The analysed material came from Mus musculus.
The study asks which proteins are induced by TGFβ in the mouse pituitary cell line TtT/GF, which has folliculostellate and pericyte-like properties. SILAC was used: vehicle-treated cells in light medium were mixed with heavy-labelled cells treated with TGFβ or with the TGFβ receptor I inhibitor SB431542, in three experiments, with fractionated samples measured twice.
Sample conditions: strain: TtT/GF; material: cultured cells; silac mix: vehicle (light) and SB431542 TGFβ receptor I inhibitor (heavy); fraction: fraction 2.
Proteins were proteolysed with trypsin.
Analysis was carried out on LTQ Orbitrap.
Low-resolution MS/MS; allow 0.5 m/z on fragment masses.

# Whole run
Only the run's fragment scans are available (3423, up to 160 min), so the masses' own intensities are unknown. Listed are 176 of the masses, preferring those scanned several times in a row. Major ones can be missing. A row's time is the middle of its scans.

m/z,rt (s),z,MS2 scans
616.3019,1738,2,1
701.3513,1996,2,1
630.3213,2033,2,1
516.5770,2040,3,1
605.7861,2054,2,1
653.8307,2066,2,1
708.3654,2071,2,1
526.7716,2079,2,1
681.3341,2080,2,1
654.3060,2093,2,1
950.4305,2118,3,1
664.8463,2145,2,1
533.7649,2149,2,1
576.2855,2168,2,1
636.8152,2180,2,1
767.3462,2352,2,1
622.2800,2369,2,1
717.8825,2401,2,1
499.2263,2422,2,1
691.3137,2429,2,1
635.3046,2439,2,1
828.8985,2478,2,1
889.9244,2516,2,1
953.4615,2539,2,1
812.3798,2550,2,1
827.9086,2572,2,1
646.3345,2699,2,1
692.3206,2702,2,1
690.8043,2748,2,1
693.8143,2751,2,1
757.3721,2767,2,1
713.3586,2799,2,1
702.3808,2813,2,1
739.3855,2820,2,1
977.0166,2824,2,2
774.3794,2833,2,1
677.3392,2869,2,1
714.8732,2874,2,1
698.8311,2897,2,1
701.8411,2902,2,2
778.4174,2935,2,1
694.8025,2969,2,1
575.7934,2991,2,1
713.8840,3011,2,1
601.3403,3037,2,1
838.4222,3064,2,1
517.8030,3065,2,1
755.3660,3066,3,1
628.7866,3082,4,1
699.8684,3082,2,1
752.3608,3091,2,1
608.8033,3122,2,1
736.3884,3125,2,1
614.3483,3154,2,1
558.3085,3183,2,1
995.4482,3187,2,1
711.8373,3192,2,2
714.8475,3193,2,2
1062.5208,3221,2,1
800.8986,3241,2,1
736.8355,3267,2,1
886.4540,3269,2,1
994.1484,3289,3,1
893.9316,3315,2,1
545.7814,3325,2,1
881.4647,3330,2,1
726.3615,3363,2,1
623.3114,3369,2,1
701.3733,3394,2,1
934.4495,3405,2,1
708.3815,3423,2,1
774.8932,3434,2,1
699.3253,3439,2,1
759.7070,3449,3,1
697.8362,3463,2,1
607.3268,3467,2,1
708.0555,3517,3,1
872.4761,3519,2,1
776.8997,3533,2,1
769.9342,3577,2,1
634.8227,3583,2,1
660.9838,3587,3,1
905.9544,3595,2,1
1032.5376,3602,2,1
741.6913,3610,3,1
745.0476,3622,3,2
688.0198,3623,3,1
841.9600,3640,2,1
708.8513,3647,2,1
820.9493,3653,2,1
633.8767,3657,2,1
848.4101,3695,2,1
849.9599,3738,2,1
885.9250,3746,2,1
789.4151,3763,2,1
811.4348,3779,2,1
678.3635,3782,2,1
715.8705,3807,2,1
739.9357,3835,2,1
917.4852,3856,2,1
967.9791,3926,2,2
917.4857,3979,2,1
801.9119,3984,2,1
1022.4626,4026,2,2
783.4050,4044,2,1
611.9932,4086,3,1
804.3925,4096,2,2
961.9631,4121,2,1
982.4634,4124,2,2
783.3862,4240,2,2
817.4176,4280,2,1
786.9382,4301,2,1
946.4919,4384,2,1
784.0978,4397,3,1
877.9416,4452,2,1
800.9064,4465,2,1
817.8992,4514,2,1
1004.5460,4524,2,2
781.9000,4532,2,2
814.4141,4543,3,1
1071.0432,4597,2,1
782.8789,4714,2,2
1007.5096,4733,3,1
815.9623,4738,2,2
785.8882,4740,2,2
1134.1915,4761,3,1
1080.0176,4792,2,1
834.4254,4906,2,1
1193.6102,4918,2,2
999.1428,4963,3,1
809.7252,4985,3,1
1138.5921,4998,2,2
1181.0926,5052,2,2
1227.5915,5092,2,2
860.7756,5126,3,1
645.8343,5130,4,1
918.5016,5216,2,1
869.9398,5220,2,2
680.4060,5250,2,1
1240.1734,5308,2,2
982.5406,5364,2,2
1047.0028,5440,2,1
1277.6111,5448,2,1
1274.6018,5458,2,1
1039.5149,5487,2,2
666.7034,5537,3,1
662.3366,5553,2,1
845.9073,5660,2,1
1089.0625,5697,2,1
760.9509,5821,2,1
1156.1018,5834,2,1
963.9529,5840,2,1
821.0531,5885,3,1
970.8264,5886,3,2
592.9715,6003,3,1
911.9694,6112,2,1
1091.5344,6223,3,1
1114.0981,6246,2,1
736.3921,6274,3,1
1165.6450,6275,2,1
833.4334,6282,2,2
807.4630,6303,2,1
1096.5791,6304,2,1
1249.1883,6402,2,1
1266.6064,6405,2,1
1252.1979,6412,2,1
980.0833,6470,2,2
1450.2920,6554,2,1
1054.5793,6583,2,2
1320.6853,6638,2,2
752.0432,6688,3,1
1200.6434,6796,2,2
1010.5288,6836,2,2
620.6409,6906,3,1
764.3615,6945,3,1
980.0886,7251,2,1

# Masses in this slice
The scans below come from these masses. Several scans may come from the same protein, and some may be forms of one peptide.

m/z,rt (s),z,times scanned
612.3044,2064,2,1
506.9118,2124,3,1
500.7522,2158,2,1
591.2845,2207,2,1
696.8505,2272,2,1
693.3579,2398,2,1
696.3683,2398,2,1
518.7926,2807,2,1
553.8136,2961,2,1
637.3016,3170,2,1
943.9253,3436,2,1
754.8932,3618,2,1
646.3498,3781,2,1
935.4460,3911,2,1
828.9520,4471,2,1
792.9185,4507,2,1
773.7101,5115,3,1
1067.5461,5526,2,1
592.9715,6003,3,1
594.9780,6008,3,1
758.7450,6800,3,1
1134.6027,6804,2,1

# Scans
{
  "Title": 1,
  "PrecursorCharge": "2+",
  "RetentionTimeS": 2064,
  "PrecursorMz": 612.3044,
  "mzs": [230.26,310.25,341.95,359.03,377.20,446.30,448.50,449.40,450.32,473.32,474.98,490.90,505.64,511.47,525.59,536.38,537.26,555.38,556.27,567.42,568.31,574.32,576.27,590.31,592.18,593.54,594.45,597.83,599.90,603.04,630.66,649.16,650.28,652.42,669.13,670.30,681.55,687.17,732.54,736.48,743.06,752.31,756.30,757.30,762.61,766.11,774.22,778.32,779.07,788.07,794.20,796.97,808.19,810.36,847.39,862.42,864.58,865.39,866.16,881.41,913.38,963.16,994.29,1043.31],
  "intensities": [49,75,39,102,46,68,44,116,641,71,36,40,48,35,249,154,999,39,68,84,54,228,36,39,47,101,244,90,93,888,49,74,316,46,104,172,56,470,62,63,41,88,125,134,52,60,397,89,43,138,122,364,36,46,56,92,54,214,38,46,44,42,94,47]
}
Annotation: b3-NH3 at 341.95; b3 at 359.03; y4 at 450.32; y5 at 537.26; y10++ at 555.38; b5-H2O at 556.27; p-H2O++ at 603.04; y6 at 650.28; b6-H2O at 669.13; b6 at 687.17; b7-H2O at 756.30; b7-NH3 at 757.30; b7 at 774.22; y7 at 778.32; y8-H2O at 847.39; y8 at 865.39; b10 at 1043.31
Rank 1: NDESQLSPATR(+6) (prob. 99%)

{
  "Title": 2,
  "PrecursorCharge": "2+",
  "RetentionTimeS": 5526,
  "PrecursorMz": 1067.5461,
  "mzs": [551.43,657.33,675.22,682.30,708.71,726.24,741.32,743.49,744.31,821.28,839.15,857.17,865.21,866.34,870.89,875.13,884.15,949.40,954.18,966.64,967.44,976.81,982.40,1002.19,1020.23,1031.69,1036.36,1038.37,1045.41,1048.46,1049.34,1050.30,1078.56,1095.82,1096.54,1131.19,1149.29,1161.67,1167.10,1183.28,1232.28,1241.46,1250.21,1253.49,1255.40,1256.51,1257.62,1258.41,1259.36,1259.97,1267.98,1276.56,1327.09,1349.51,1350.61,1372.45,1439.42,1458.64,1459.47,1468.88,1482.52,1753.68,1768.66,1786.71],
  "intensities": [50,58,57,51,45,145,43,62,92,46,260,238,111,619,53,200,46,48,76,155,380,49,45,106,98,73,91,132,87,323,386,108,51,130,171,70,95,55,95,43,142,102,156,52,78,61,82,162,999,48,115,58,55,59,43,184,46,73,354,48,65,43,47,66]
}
Annotation: b6 at 675.22; y6 at 682.30; b7-H2O at 744.31; b8-H2O at 857.17; y8 at 866.34; b8 at 875.13; y9-H2O at 949.40; y9 at 967.44; y18++ at 1002.19; b9-H2O at 1020.23; b9 at 1038.37; y10 at 1096.54; b10-H2O at 1149.29; b10 at 1167.10; y11-H2O at 1241.46; b11-H2O at 1250.21; y11 at 1259.36; y12 at 1372.45; y13 at 1459.47; b16 at 1753.68
Rank 1: MTLDTLSIYETPSMGLLDK(+6) (prob. 99%)

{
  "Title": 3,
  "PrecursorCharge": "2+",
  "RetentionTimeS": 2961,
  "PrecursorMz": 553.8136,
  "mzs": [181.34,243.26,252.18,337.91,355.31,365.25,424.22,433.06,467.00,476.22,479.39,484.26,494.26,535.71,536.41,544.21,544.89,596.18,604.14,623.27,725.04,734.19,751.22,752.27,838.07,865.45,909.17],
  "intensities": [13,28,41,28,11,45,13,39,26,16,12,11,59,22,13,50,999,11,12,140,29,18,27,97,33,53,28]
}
Annotation: y2 at 252.18; y3 at 365.25; b4 at 484.26; y4 at 494.26; p-H2O++ at 544.89; y5 at 623.27; y6 at 752.27; y7 at 865.45
Rank 1: QLLEEELAR(+6) (prob. 99%)

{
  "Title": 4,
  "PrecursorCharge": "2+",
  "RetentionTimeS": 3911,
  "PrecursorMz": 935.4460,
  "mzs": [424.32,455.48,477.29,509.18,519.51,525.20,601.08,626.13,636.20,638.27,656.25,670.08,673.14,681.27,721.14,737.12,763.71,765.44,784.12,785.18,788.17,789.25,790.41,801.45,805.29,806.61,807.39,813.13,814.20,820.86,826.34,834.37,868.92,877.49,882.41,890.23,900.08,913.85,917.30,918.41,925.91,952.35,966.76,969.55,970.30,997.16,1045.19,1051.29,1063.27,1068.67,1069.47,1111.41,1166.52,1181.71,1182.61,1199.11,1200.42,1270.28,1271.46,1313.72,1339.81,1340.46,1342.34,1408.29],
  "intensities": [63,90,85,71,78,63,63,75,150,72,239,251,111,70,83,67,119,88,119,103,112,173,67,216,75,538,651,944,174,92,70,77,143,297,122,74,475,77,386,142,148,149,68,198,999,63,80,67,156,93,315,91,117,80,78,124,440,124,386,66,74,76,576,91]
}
Annotation: y11++ at 636.20; b7 at 670.08; y13++ at 721.14; y7-H2O at 789.25; y7-H2O isotope at 790.41; y7 at 807.39; y15++ at 813.13; y16-H2O++ at 868.92; b9 at 900.08; y8-H2O at 952.35; y8 at 970.30; b10-H2O at 1045.19; y9-H2O at 1051.29; b10 at 1063.27; y9 at 1069.47; y10 at 1200.42; y11 at 1271.46; y12 at 1342.34; b13 at 1408.29
Rank 1: DEPSVAAMVYPFTGDHK(+6) (prob. 99%)

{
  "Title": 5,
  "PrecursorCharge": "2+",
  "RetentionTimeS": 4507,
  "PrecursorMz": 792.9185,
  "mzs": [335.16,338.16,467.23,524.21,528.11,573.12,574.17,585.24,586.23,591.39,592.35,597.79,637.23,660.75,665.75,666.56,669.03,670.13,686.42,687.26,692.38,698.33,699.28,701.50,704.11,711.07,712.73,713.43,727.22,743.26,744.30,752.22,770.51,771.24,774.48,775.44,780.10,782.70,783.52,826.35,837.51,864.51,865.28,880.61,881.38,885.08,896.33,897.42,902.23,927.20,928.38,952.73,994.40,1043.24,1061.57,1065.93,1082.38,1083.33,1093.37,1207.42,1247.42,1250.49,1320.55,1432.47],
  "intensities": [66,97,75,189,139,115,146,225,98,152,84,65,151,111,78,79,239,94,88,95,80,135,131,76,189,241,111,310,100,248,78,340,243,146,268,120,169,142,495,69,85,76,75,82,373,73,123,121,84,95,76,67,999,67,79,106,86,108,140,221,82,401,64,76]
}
Annotation: y3 at 338.16; y4 at 467.23; y5 at 524.21; b5-H2O at 573.12; b5-NH3 at 574.17; b5 at 591.39; y6 at 637.23; y12++ at 660.75; b6-H2O at 686.42; b6-NH3 at 687.26; b6 at 704.11; y7 at 752.22; p-H2O++ at 783.52; y8 at 881.38; y9 at 994.40; b9-H2O at 1043.24; b9 at 1061.57; y10 at 1093.37; y11 at 1207.42; b11 at 1247.42; y12 at 1320.55; b13 at 1432.47
Rank 1: YTLNVLEDLGEGQK(+6) (prob. 99%)

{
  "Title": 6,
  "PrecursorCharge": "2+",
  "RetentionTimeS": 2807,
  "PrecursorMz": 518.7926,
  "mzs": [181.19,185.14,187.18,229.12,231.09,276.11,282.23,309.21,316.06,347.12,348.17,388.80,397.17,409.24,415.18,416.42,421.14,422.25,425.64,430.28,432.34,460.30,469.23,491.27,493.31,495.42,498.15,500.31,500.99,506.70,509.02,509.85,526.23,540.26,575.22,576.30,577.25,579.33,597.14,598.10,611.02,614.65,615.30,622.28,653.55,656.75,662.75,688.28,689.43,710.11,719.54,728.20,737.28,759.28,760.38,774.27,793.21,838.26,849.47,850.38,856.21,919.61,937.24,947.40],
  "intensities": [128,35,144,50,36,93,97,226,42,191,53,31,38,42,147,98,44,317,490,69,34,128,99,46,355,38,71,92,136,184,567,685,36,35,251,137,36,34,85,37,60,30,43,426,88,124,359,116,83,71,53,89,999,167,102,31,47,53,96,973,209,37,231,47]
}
Annotation: y1 at 181.19; b2 at 187.18; b3-H2O at 282.23; y2 at 309.21; b4-H2O at 397.17; b4 at 415.18; y3 at 422.25; y7++ at 425.64; y8++ at 469.23; y4 at 493.31; p-H2O++ at 509.85; b5-H2O at 526.23; b6-H2O at 597.14; b6-H2O isotope at 598.10; b6 at 615.30; y5 at 622.28; b7 at 728.20; y6 at 737.28; b8-H2O at 838.26; y7 at 850.38; b8 at 856.21; y8 at 937.24
Rank 1: VSLDEALQR(+6) (prob. 99%)

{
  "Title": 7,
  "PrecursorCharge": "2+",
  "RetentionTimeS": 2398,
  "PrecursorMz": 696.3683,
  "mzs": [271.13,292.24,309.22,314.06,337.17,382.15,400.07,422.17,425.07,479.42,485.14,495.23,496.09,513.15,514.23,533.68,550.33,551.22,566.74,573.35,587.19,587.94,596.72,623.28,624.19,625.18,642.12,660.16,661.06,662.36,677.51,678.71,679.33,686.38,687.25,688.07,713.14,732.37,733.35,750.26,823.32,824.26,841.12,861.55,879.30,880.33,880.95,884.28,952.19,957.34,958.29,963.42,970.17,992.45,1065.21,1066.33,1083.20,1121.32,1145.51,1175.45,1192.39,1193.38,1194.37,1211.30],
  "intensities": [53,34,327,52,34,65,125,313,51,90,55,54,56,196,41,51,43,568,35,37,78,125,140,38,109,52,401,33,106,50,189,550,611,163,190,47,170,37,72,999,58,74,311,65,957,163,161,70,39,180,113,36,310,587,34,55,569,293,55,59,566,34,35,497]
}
Annotation: b3 at 271.13; y2 at 309.22; b4-H2O at 382.15; b4 at 400.07; y3 at 422.17; a5 at 485.14; b5-H2O at 495.23; b5-NH3 at 496.09; b5 at 513.15; b5 isotope at 514.23; y4 at 551.22; y10-H2O++ at 587.94; y10++ at 596.72; b6-H2O at 624.19; b6 at 642.12; y11++ or y5-H2O at 661.06; y5 at 679.33; p-H2O++ at 687.25; b7 at 713.14; y6-H2O at 732.37; y6-NH3 at 733.35; y6 at 750.26; b8-H2O at 823.32; b8-NH3 at 824.26; b8 at 841.12; y7 at 879.30; y7 isotope at 880.33; b9-H2O at 952.19; b9 at 970.17; y8 at 992.45; b10-H2O at 1065.21; b10-NH3 at 1066.33; b10 at 1083.20; y9 at 1121.32; y10-NH3 at 1175.45; y10 at 1192.39; b11-NH3 at 1194.37; b11 at 1211.30
Rank 1: AQAELEAQELQR(+6) (prob. 99%)

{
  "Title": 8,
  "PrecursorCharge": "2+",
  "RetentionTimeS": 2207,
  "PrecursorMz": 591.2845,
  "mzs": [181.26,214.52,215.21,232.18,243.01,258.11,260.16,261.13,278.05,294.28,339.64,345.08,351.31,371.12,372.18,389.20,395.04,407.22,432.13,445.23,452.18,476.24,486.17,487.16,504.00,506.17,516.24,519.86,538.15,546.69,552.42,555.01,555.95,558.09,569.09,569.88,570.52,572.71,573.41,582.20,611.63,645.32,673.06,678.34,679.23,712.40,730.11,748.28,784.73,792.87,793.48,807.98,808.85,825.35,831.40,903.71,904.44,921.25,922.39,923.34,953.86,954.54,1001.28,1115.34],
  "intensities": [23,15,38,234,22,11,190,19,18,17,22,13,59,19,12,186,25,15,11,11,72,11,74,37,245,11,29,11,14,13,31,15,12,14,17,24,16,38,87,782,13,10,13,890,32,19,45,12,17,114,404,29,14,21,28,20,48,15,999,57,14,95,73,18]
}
Annotation: y1 at 181.26; a2 at 232.18; b2-NH3 at 243.01; b2 at 260.16; y6++ at 339.64; y3 at 351.31; b3 at 389.20; y4 at 452.18; b4-H2O at 486.17; b4 at 504.00; p-H2O++ at 582.20; y6 at 678.34; y6 isotope at 679.23; b6 at 730.11; y7 at 793.48; b7 at 831.40; y8-H2O at 904.44; y8 at 922.39; y8 isotope at 923.34; b9 at 1001.28
Rank 1: C(cam)VEDPETGLR(+6) (prob. 99%)

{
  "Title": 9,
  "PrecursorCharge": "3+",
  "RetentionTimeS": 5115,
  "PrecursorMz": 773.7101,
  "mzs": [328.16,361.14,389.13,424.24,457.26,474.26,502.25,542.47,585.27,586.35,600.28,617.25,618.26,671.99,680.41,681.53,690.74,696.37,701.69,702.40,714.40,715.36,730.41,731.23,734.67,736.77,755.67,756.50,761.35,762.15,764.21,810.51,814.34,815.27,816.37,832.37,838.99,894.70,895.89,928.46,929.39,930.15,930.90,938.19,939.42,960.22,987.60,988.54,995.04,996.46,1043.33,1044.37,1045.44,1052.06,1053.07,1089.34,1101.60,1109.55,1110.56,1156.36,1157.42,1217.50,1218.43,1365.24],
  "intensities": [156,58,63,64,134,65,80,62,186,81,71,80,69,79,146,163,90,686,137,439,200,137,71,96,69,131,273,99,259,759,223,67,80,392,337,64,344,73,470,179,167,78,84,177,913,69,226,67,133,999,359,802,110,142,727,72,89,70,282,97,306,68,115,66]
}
Annotation: b3 at 328.16; y4 at 542.47; y9++ at 600.28; y10++ at 680.41; b12-H2O++ at 690.74; y17+++ at 702.40; y11++ at 736.77; b13++ at 764.21; y12++ at 810.51; y13++ at 838.99; y14++ at 895.89; y15++ at 939.42; y16-H2O++ at 987.60; y16++ at 996.46; y17++ at 1053.07; y18-H2O++ at 1101.60; y18++ at 1110.56; b11-H2O at 1217.50
Rank 1: VDLNSNGFIC(cam)DYELHELFK(+6) (prob. 99%)

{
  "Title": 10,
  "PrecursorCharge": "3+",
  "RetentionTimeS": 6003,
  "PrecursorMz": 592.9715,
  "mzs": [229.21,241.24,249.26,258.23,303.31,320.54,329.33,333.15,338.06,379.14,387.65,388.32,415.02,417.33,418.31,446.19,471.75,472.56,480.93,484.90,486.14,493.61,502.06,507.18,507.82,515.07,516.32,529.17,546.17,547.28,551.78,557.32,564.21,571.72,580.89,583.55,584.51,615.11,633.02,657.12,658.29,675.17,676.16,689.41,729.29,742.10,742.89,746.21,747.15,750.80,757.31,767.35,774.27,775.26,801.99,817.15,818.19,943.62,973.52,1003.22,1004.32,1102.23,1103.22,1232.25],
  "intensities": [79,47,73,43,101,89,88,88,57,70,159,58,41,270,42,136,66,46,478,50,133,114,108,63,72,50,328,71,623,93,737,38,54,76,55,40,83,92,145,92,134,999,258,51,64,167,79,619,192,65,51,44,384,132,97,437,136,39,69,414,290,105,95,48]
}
Annotation: y5++ at 338.06; y6++ at 387.65; y7-H2O++ at 471.75; y7++ at 480.93; b4-H2O or b8++ at 502.06; y8-H2O++ at 507.18; y8++ at 516.32; y4-NH3 at 529.17; y4 at 546.17; y4 isotope at 547.28; b9++ at 551.78; b5-H2O at 615.11; b5 at 633.02; y5-H2O at 657.12; y5 at 675.17; y5 isotope at 676.16; b6 at 746.21; b6 isotope at 747.15; y12++ at 750.80; y6 at 774.27; y6 isotope at 775.26; b13++ at 801.99; b7 at 817.15; b7 isotope at 818.19; b8 at 1003.22; b8 isotope at 1004.32; b9 at 1102.23
Rank 1: YLQDLLAWVEENQR (prob. 99%)

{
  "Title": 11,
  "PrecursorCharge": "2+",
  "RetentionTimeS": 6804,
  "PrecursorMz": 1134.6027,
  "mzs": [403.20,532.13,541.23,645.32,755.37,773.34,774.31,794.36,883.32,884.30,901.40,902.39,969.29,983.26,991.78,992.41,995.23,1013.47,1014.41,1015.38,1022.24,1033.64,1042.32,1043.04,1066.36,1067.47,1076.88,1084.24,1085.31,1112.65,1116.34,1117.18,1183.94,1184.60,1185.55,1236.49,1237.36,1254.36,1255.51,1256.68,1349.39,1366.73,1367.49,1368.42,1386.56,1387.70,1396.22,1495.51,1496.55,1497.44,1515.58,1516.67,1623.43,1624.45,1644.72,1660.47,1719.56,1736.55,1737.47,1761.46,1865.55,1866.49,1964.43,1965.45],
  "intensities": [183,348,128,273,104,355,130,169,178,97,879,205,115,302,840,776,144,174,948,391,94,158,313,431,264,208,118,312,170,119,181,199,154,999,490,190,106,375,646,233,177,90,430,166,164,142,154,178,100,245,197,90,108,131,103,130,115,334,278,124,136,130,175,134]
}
Annotation: y3 at 403.20; y4 at 532.13; y5 at 645.32; y6-H2O at 755.37; y6 at 773.34; y6 isotope at 774.31; y7-H2O at 883.32; y7-H2O isotope at 884.30; y7 at 901.40; y7 isotope at 902.39; y17++ at 991.78; b9-H2O at 995.23; b9 at 1013.47; y8 at 1014.41; y8 isotope at 1015.38; y18-H2O++ at 1033.64; y18++ at 1042.32; b10-H2O at 1066.36; b10 at 1084.24; b10 isotope at 1085.31; y10 at 1184.60; y10 isotope at 1185.55; b12-H2O at 1236.49; b12-H2O isotope at 1237.36; b12 at 1254.36; y11 at 1255.51; y11 isotope at 1256.68; b13 at 1367.49; b13 isotope at 1368.42; y12 at 1386.56; y12 isotope at 1387.70; b14 at 1495.51; b14 isotope at 1496.55; y13 at 1515.58; y13 isotope at 1516.67; y14 at 1644.72; b16 at 1736.55; b16 isotope at 1737.47
Rank 1: ALTPLQEEMAGLLQQIEVER (prob. 99%)

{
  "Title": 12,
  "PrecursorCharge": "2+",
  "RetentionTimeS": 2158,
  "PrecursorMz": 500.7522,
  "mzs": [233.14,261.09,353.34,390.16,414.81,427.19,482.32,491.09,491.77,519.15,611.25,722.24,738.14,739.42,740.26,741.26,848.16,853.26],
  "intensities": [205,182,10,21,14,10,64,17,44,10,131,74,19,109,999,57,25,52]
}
Annotation: a2 at 233.14; b2 at 261.09; b3 at 390.16; y4 at 482.32; p-H2O++ at 491.77; b4 at 519.15; y5 at 611.25; y6-H2O at 722.24; y6 at 740.26; y6 isotope at 741.26; b7 at 848.16; y7 at 853.26
Rank 1: FLEEEAEK(+6) (prob. 99%)

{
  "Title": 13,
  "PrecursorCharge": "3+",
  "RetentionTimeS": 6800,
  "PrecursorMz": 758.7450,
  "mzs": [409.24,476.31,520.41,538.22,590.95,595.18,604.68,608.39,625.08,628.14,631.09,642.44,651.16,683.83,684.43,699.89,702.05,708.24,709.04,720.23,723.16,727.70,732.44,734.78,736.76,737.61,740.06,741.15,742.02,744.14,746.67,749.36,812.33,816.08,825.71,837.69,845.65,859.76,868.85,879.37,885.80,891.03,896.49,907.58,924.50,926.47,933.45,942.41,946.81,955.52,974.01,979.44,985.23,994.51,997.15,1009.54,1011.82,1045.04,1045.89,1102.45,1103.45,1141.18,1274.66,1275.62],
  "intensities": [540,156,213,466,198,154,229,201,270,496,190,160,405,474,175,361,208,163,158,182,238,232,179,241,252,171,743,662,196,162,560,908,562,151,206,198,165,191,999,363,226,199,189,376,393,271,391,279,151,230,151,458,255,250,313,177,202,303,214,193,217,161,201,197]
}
Compared with scan 11, this peptide measures about 6.02 Da heavier. Shifted by that mass: that scan's y3 to 409.24, y4 to 538.22, y5 to 651.16, y7 to 907.58.
Annotation: y3 at 409.24; y4 at 538.22; b12++ at 628.14; y5 at 651.16; b13++ at 684.43; b15++ at 812.33; b16++ at 868.85; y7 at 907.58; b17-H2O++ at 924.50; b17++ at 933.45; y16++ at 946.81; b18-H2O++ at 974.01; y19++ at 1102.45
Rank 1: ALTPLQEEMAGLLQQIEVER(+6) (prob. 90%)

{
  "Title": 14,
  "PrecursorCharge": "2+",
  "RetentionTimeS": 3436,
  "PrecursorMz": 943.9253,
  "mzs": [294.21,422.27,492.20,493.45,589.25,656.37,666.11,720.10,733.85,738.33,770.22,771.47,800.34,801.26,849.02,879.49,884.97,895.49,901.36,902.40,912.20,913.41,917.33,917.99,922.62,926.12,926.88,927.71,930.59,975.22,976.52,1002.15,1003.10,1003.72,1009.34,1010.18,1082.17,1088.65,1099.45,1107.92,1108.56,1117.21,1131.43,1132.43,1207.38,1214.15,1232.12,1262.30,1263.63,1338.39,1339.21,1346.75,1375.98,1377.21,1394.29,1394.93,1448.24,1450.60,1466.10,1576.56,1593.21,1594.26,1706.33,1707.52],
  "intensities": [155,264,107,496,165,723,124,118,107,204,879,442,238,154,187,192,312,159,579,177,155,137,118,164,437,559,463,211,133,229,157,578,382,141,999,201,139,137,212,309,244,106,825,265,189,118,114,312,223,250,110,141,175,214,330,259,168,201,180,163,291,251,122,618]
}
Annotation: y2 at 294.21; y3 at 422.27; y4 at 493.45; y5 at 656.37; y6 at 770.22; b8 at 884.97; y7 at 901.36; y7 isotope at 902.40; y8 at 1002.15; y8 isotope at 1003.10; b10 at 1117.21; y9 at 1131.43; y9 isotope at 1132.43; b11-NH3 at 1214.15; y10 at 1262.30; b12-NH3 at 1377.21; b12 at 1394.29; b13-NH3 at 1448.24; y12 at 1450.60; b14-NH3 at 1576.56; b15 at 1706.33
Rank 1: SAYDSTMETMNYAQIR(+6) (prob. 99%)

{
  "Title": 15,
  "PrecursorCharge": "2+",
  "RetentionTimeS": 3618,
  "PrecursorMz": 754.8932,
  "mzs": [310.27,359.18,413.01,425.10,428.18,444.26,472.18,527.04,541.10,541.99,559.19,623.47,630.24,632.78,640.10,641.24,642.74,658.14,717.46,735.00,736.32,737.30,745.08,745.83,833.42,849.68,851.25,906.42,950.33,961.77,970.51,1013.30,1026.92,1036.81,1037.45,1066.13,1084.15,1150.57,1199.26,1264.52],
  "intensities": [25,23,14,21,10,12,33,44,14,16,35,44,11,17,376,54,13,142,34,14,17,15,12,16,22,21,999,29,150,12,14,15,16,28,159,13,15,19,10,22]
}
Annotation: y2 at 310.27; b3 at 359.18; y3 at 425.10; b4 at 472.18; b5 at 559.19; b6-H2O at 640.10; b6 at 658.14; y7-H2O at 833.42; y7 at 851.25; y8 at 950.33; y9 at 1037.45; y11 at 1264.52
Rank 1: MINLSVPDTIDER(+6) (prob. 99%)

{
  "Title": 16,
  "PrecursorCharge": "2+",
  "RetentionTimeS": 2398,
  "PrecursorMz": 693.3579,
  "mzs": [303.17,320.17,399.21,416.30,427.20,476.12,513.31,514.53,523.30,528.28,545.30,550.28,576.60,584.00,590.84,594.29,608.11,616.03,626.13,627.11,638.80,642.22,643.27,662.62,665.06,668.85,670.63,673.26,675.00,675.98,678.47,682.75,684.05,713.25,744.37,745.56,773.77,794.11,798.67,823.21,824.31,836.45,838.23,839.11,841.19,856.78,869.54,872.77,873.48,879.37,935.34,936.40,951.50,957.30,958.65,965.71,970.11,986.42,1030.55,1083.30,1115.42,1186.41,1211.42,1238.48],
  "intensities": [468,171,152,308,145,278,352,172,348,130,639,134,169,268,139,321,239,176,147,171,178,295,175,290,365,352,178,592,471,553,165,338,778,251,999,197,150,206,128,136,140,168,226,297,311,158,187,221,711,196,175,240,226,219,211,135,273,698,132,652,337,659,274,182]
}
Against scan 7, this peptide measures about 6.02 Da lighter. Recurring here: scan 7's b5, b6, b7, b8, b10 and b11. Shifted by that mass: scan 7's y2 to 303.17, y3 to 416.30, y4 to 545.30, y5 to 673.26, y6 to 744.37.
Annotation: y2 at 303.17; y3-NH3 at 399.21; y3 at 416.30; b5 at 513.31; y4-NH3 at 528.28; y4 at 545.30; b6 at 642.22; y5 at 673.26; p-H2O++ at 684.05; b7 at 713.25; y6 at 744.37; y6 isotope at 745.56; b8-H2O at 823.21; b8-NH3 at 824.31; b8 at 841.19; y7 at 873.48; y8 at 986.42; b10 at 1083.30; y9 at 1115.42; y10 at 1186.41; b11 at 1211.42
Rank 1: AQAELEAQELQR (prob. 99%)

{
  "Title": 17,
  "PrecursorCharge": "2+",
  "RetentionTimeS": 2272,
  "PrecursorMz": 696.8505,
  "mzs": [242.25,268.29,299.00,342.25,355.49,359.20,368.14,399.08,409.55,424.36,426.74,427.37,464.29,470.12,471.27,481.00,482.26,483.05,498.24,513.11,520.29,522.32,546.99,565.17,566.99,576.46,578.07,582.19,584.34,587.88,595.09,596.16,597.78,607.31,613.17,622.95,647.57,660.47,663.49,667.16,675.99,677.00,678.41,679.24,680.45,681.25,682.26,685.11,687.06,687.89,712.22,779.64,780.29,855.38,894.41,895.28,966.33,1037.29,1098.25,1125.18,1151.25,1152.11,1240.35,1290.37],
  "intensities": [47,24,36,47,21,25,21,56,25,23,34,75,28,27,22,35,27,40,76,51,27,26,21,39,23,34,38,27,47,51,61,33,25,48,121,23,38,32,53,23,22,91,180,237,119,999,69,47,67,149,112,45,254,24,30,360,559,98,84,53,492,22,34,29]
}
Annotation: a5 at 470.12; b5 at 498.24; y4 at 513.11; b6-H2O at 595.09; b6 at 613.17; y6 at 681.25; y6 isotope at 682.26; p-H2O++ at 687.89; b7 at 712.22; y7 at 780.29; y8 at 895.28; y9 at 966.33; y10 at 1037.29; y11 at 1151.25; y11 isotope at 1152.11; b12 at 1240.35
Rank 1: LQNAADVPANMDK(+6) (prob. 99%)

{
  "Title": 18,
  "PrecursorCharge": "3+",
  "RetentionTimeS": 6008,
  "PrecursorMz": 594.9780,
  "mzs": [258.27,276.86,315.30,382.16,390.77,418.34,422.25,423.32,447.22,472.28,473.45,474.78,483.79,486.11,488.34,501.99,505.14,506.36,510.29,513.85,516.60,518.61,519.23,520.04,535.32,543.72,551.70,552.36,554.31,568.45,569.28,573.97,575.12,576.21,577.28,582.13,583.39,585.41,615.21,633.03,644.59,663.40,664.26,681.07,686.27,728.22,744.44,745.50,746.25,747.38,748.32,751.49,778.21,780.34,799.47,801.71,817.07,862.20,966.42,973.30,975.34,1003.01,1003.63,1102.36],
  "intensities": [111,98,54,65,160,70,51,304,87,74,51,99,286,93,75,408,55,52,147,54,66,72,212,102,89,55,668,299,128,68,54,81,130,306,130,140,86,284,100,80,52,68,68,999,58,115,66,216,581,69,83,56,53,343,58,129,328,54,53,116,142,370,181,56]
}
Relative to scan 10, the neutral mass is about 6.02 Da heavier. Shared peaks include scan 10's b6, b8, b9 and b9++. Moved by the same mass, divided by the ion's charge: that scan's y4 to 552.36, y6 to 780.34, y6++ to 390.77, y7++ to 483.79, y8++ to 519.23.
Annotation: y4++ or b2 at 276.86; y6++ at 390.77; y3 at 423.32; y7-H2O++ at 474.78; y7++ at 483.79; y8-H2O++ at 510.29; y8++ at 519.23; b9++ at 551.70; y4 at 552.36; y9++ at 576.21; b5-H2O at 615.21; y5-H2O at 663.40; y5-NH3 at 664.26; b11++ or y5 at 681.07; b6 at 746.25; b6 isotope at 747.38; y6 at 780.34; b7-H2O at 799.47; b13++ or y13-H2O++ at 801.71; y7 at 966.42; b8 at 1003.63; b9 at 1102.36
Rank 1: YLQDLLAWVEENQR(+6) (prob. 99%)

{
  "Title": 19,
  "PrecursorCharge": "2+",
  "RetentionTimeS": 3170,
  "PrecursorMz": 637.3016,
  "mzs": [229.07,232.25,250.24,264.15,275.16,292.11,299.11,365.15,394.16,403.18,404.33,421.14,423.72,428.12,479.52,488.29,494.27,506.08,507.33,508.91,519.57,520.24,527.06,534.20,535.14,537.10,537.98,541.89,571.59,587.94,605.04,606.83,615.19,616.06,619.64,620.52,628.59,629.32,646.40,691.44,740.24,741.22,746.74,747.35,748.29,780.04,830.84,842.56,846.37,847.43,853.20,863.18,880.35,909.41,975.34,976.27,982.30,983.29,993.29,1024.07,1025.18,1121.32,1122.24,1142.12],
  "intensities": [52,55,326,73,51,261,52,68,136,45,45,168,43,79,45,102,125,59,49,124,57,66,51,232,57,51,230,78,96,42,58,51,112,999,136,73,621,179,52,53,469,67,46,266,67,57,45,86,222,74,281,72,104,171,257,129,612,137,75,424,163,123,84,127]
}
Annotation: y2-H2O at 232.25; y2 at 250.24; a2 at 264.15; b2 at 292.11; y3 at 365.15; b3-H2O at 403.18; b3 at 421.14; y4 at 494.27; a4 at 506.08; b4 at 534.20; b4 isotope at 535.14; y9++ at 571.59; b5-H2O at 615.19; p-H2O++ at 628.59; y6 at 740.24; y6 isotope at 741.22; y7 at 853.20; b7 at 909.41; y8 at 982.30; y8 isotope at 983.29; b8 at 1024.07; b8 isotope at 1025.18; b9 at 1121.32; b9 isotope at 1122.24
Rank 1: MC(cam)EIVFEDPK(+6) (prob. 99%)

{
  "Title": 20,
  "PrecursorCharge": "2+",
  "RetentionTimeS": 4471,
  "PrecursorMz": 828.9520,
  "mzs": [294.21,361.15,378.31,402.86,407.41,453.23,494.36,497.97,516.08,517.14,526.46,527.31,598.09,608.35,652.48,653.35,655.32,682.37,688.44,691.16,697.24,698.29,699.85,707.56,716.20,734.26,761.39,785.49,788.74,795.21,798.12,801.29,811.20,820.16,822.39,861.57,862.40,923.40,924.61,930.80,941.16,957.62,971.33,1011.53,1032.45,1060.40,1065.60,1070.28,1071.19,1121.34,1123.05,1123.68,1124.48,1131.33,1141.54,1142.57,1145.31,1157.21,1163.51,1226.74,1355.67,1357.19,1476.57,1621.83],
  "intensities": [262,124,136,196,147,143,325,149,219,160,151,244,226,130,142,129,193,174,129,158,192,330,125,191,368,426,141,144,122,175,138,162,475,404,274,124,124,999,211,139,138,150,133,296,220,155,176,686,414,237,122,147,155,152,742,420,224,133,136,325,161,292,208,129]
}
Annotation: y2 at 294.21; y3 at 407.41; y4 at 494.36; b5-H2O at 497.97; b5 at 516.08; y5 at 608.35; y6 at 707.56; b7-H2O at 716.20; b7 at 734.26; p-H2O++ at 820.16; y7 at 822.39; y8 at 923.40; y9 at 1070.28; y9 isotope at 1071.19; y10-NH3 at 1124.48; y10 at 1141.54; y10 isotope at 1142.57; b11-H2O at 1145.31; b11 at 1163.51; b14 at 1476.57
Rank 1: VSETVAFTDVNSILR(+6) (prob. 99%)

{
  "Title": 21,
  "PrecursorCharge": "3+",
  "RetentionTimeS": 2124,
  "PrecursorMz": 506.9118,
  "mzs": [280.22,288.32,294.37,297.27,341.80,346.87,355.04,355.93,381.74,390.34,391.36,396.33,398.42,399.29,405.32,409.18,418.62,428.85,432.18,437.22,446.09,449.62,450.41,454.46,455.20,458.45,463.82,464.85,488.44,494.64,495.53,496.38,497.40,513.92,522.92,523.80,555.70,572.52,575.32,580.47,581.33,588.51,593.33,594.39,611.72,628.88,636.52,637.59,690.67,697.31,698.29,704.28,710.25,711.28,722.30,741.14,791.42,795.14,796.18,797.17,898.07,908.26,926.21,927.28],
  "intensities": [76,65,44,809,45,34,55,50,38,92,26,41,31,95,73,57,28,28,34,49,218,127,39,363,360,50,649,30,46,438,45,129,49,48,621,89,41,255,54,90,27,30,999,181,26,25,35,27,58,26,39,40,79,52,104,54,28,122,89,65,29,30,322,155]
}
Annotation: y2 at 280.22; y5++ at 297.27; b7-H2O++ at 390.34; b7++ at 399.29; y7++ at 405.32; y3 at 409.18; b8++ at 463.82; y4 at 496.38; y4 isotope at 497.40; b10++ at 555.70; y5 at 593.33; y5 isotope at 594.39; b6 at 710.25; y6 at 722.30; b8 at 926.21; b8 isotope at 927.28
Rank 1: DTHDQLSEPSEVR(+6) (prob. 99%)

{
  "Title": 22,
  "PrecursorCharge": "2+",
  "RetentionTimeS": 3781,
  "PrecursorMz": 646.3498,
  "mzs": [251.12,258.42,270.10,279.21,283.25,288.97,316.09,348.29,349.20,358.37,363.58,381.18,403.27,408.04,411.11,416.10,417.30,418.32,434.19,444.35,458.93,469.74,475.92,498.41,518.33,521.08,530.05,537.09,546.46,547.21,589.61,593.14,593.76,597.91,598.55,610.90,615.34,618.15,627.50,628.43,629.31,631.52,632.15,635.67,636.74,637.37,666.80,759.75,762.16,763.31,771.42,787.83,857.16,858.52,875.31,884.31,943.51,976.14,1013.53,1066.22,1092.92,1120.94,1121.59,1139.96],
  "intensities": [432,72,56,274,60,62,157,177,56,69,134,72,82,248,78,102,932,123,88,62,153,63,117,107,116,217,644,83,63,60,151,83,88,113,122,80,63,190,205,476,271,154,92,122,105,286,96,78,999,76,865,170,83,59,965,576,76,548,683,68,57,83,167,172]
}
Annotation: a2 at 251.12; b2 at 279.21; y2 at 316.09; b3 at 408.04; y3 at 417.30; y3 isotope at 418.32; b4 at 521.08; y4 at 530.05; b5-NH3 at 632.15; p-H2O++ at 637.37; b6 at 762.16; b6 isotope at 763.31; y6 at 771.42; b7-NH3 at 858.52; b7 at 875.31; y7 at 884.31; y8 at 1013.53; b9-H2O at 1121.59
Rank 1: DYELQLITYK(+6) (prob. 99%)

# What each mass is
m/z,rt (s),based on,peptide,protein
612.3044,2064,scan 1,NDESQLSPATR(+6),Plec
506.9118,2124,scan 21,DTHDQLSEPSEVR(+6),Plec
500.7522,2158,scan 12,FLEEEAEK(+6),Plec
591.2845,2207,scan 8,C(cam)VEDPETGLR(+6),Plec
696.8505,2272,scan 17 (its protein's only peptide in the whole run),LQNAADVPANMDK(+6),Nt5c2 (rests on one peptide)
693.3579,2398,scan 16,AQAELEAQELQR,Plec
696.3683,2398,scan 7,AQAELEAQELQR(+6),Plec
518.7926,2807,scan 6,VSLDEALQR(+6),Plec
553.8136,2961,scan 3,QLLEEELAR(+6),Plec
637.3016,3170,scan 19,MC(cam)EIVFEDPK(+6),Eprs1
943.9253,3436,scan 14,SAYDSTMETMNYAQIR(+6),Acly
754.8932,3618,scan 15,MINLSVPDTIDER(+6),Pls3 (or a close relative)
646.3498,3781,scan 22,DYELQLITYK(+6),Plec
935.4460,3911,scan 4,DEPSVAAMVYPFTGDHK(+6),Acly
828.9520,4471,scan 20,VSETVAFTDVNSILR(+6),Eprs1
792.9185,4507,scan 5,YTLNVLEDLGEGQK(+6),Pls3
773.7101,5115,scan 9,VDLNSNGFIC(cam)DYELHELFK(+6),Pls3
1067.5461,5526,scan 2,MTLDTLSIYETPSMGLLDK(+6),Eif3b
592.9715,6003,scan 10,YLQDLLAWVEENQR,Plec
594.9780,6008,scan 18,YLQDLLAWVEENQR(+6),Plec
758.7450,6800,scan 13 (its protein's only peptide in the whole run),ALTPLQEEMAGLLQQIEVER(+6),Mrpl46 (rests on one peptide)
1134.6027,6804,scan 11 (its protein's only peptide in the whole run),ALTPLQEEMAGLLQQIEVER,Mrpl46 (rests on one peptide)

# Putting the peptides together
- Scans 1, 3, 6, 7, 8, 10, 12, 16, 18, 21 and 22: 9 peptides of Plectin (Plec, Q9QXS1). These scans cover residues 669-682, 722-732, 1426-1435, 1529-1540, 1875-1883, 2410-2417, 3015-3024, 3976-3988 and 4550-4558 of its 4691 residues.
- Scans 4 and 14: 2 peptides of ATP-citrate synthase (Acly, Q91V92). These scans cover residues 512-528 and 567-582 of its 1091 residues.
- Scans 5, 9 and 15: 3 peptides of Plastin-3 (Pls3, Q99K51). These scans cover residues 24-42, 169-181 and 505-518 of its 630 residues. 1 of the peptides could also come from a close relative.
- Scans 19 and 20: 2 peptides of Bifunctional glutamate/proline--tRNA ligase (Eprs1, Q8CGC7). These scans cover residues 42-56 and 1251-1260 of its 1512 residues.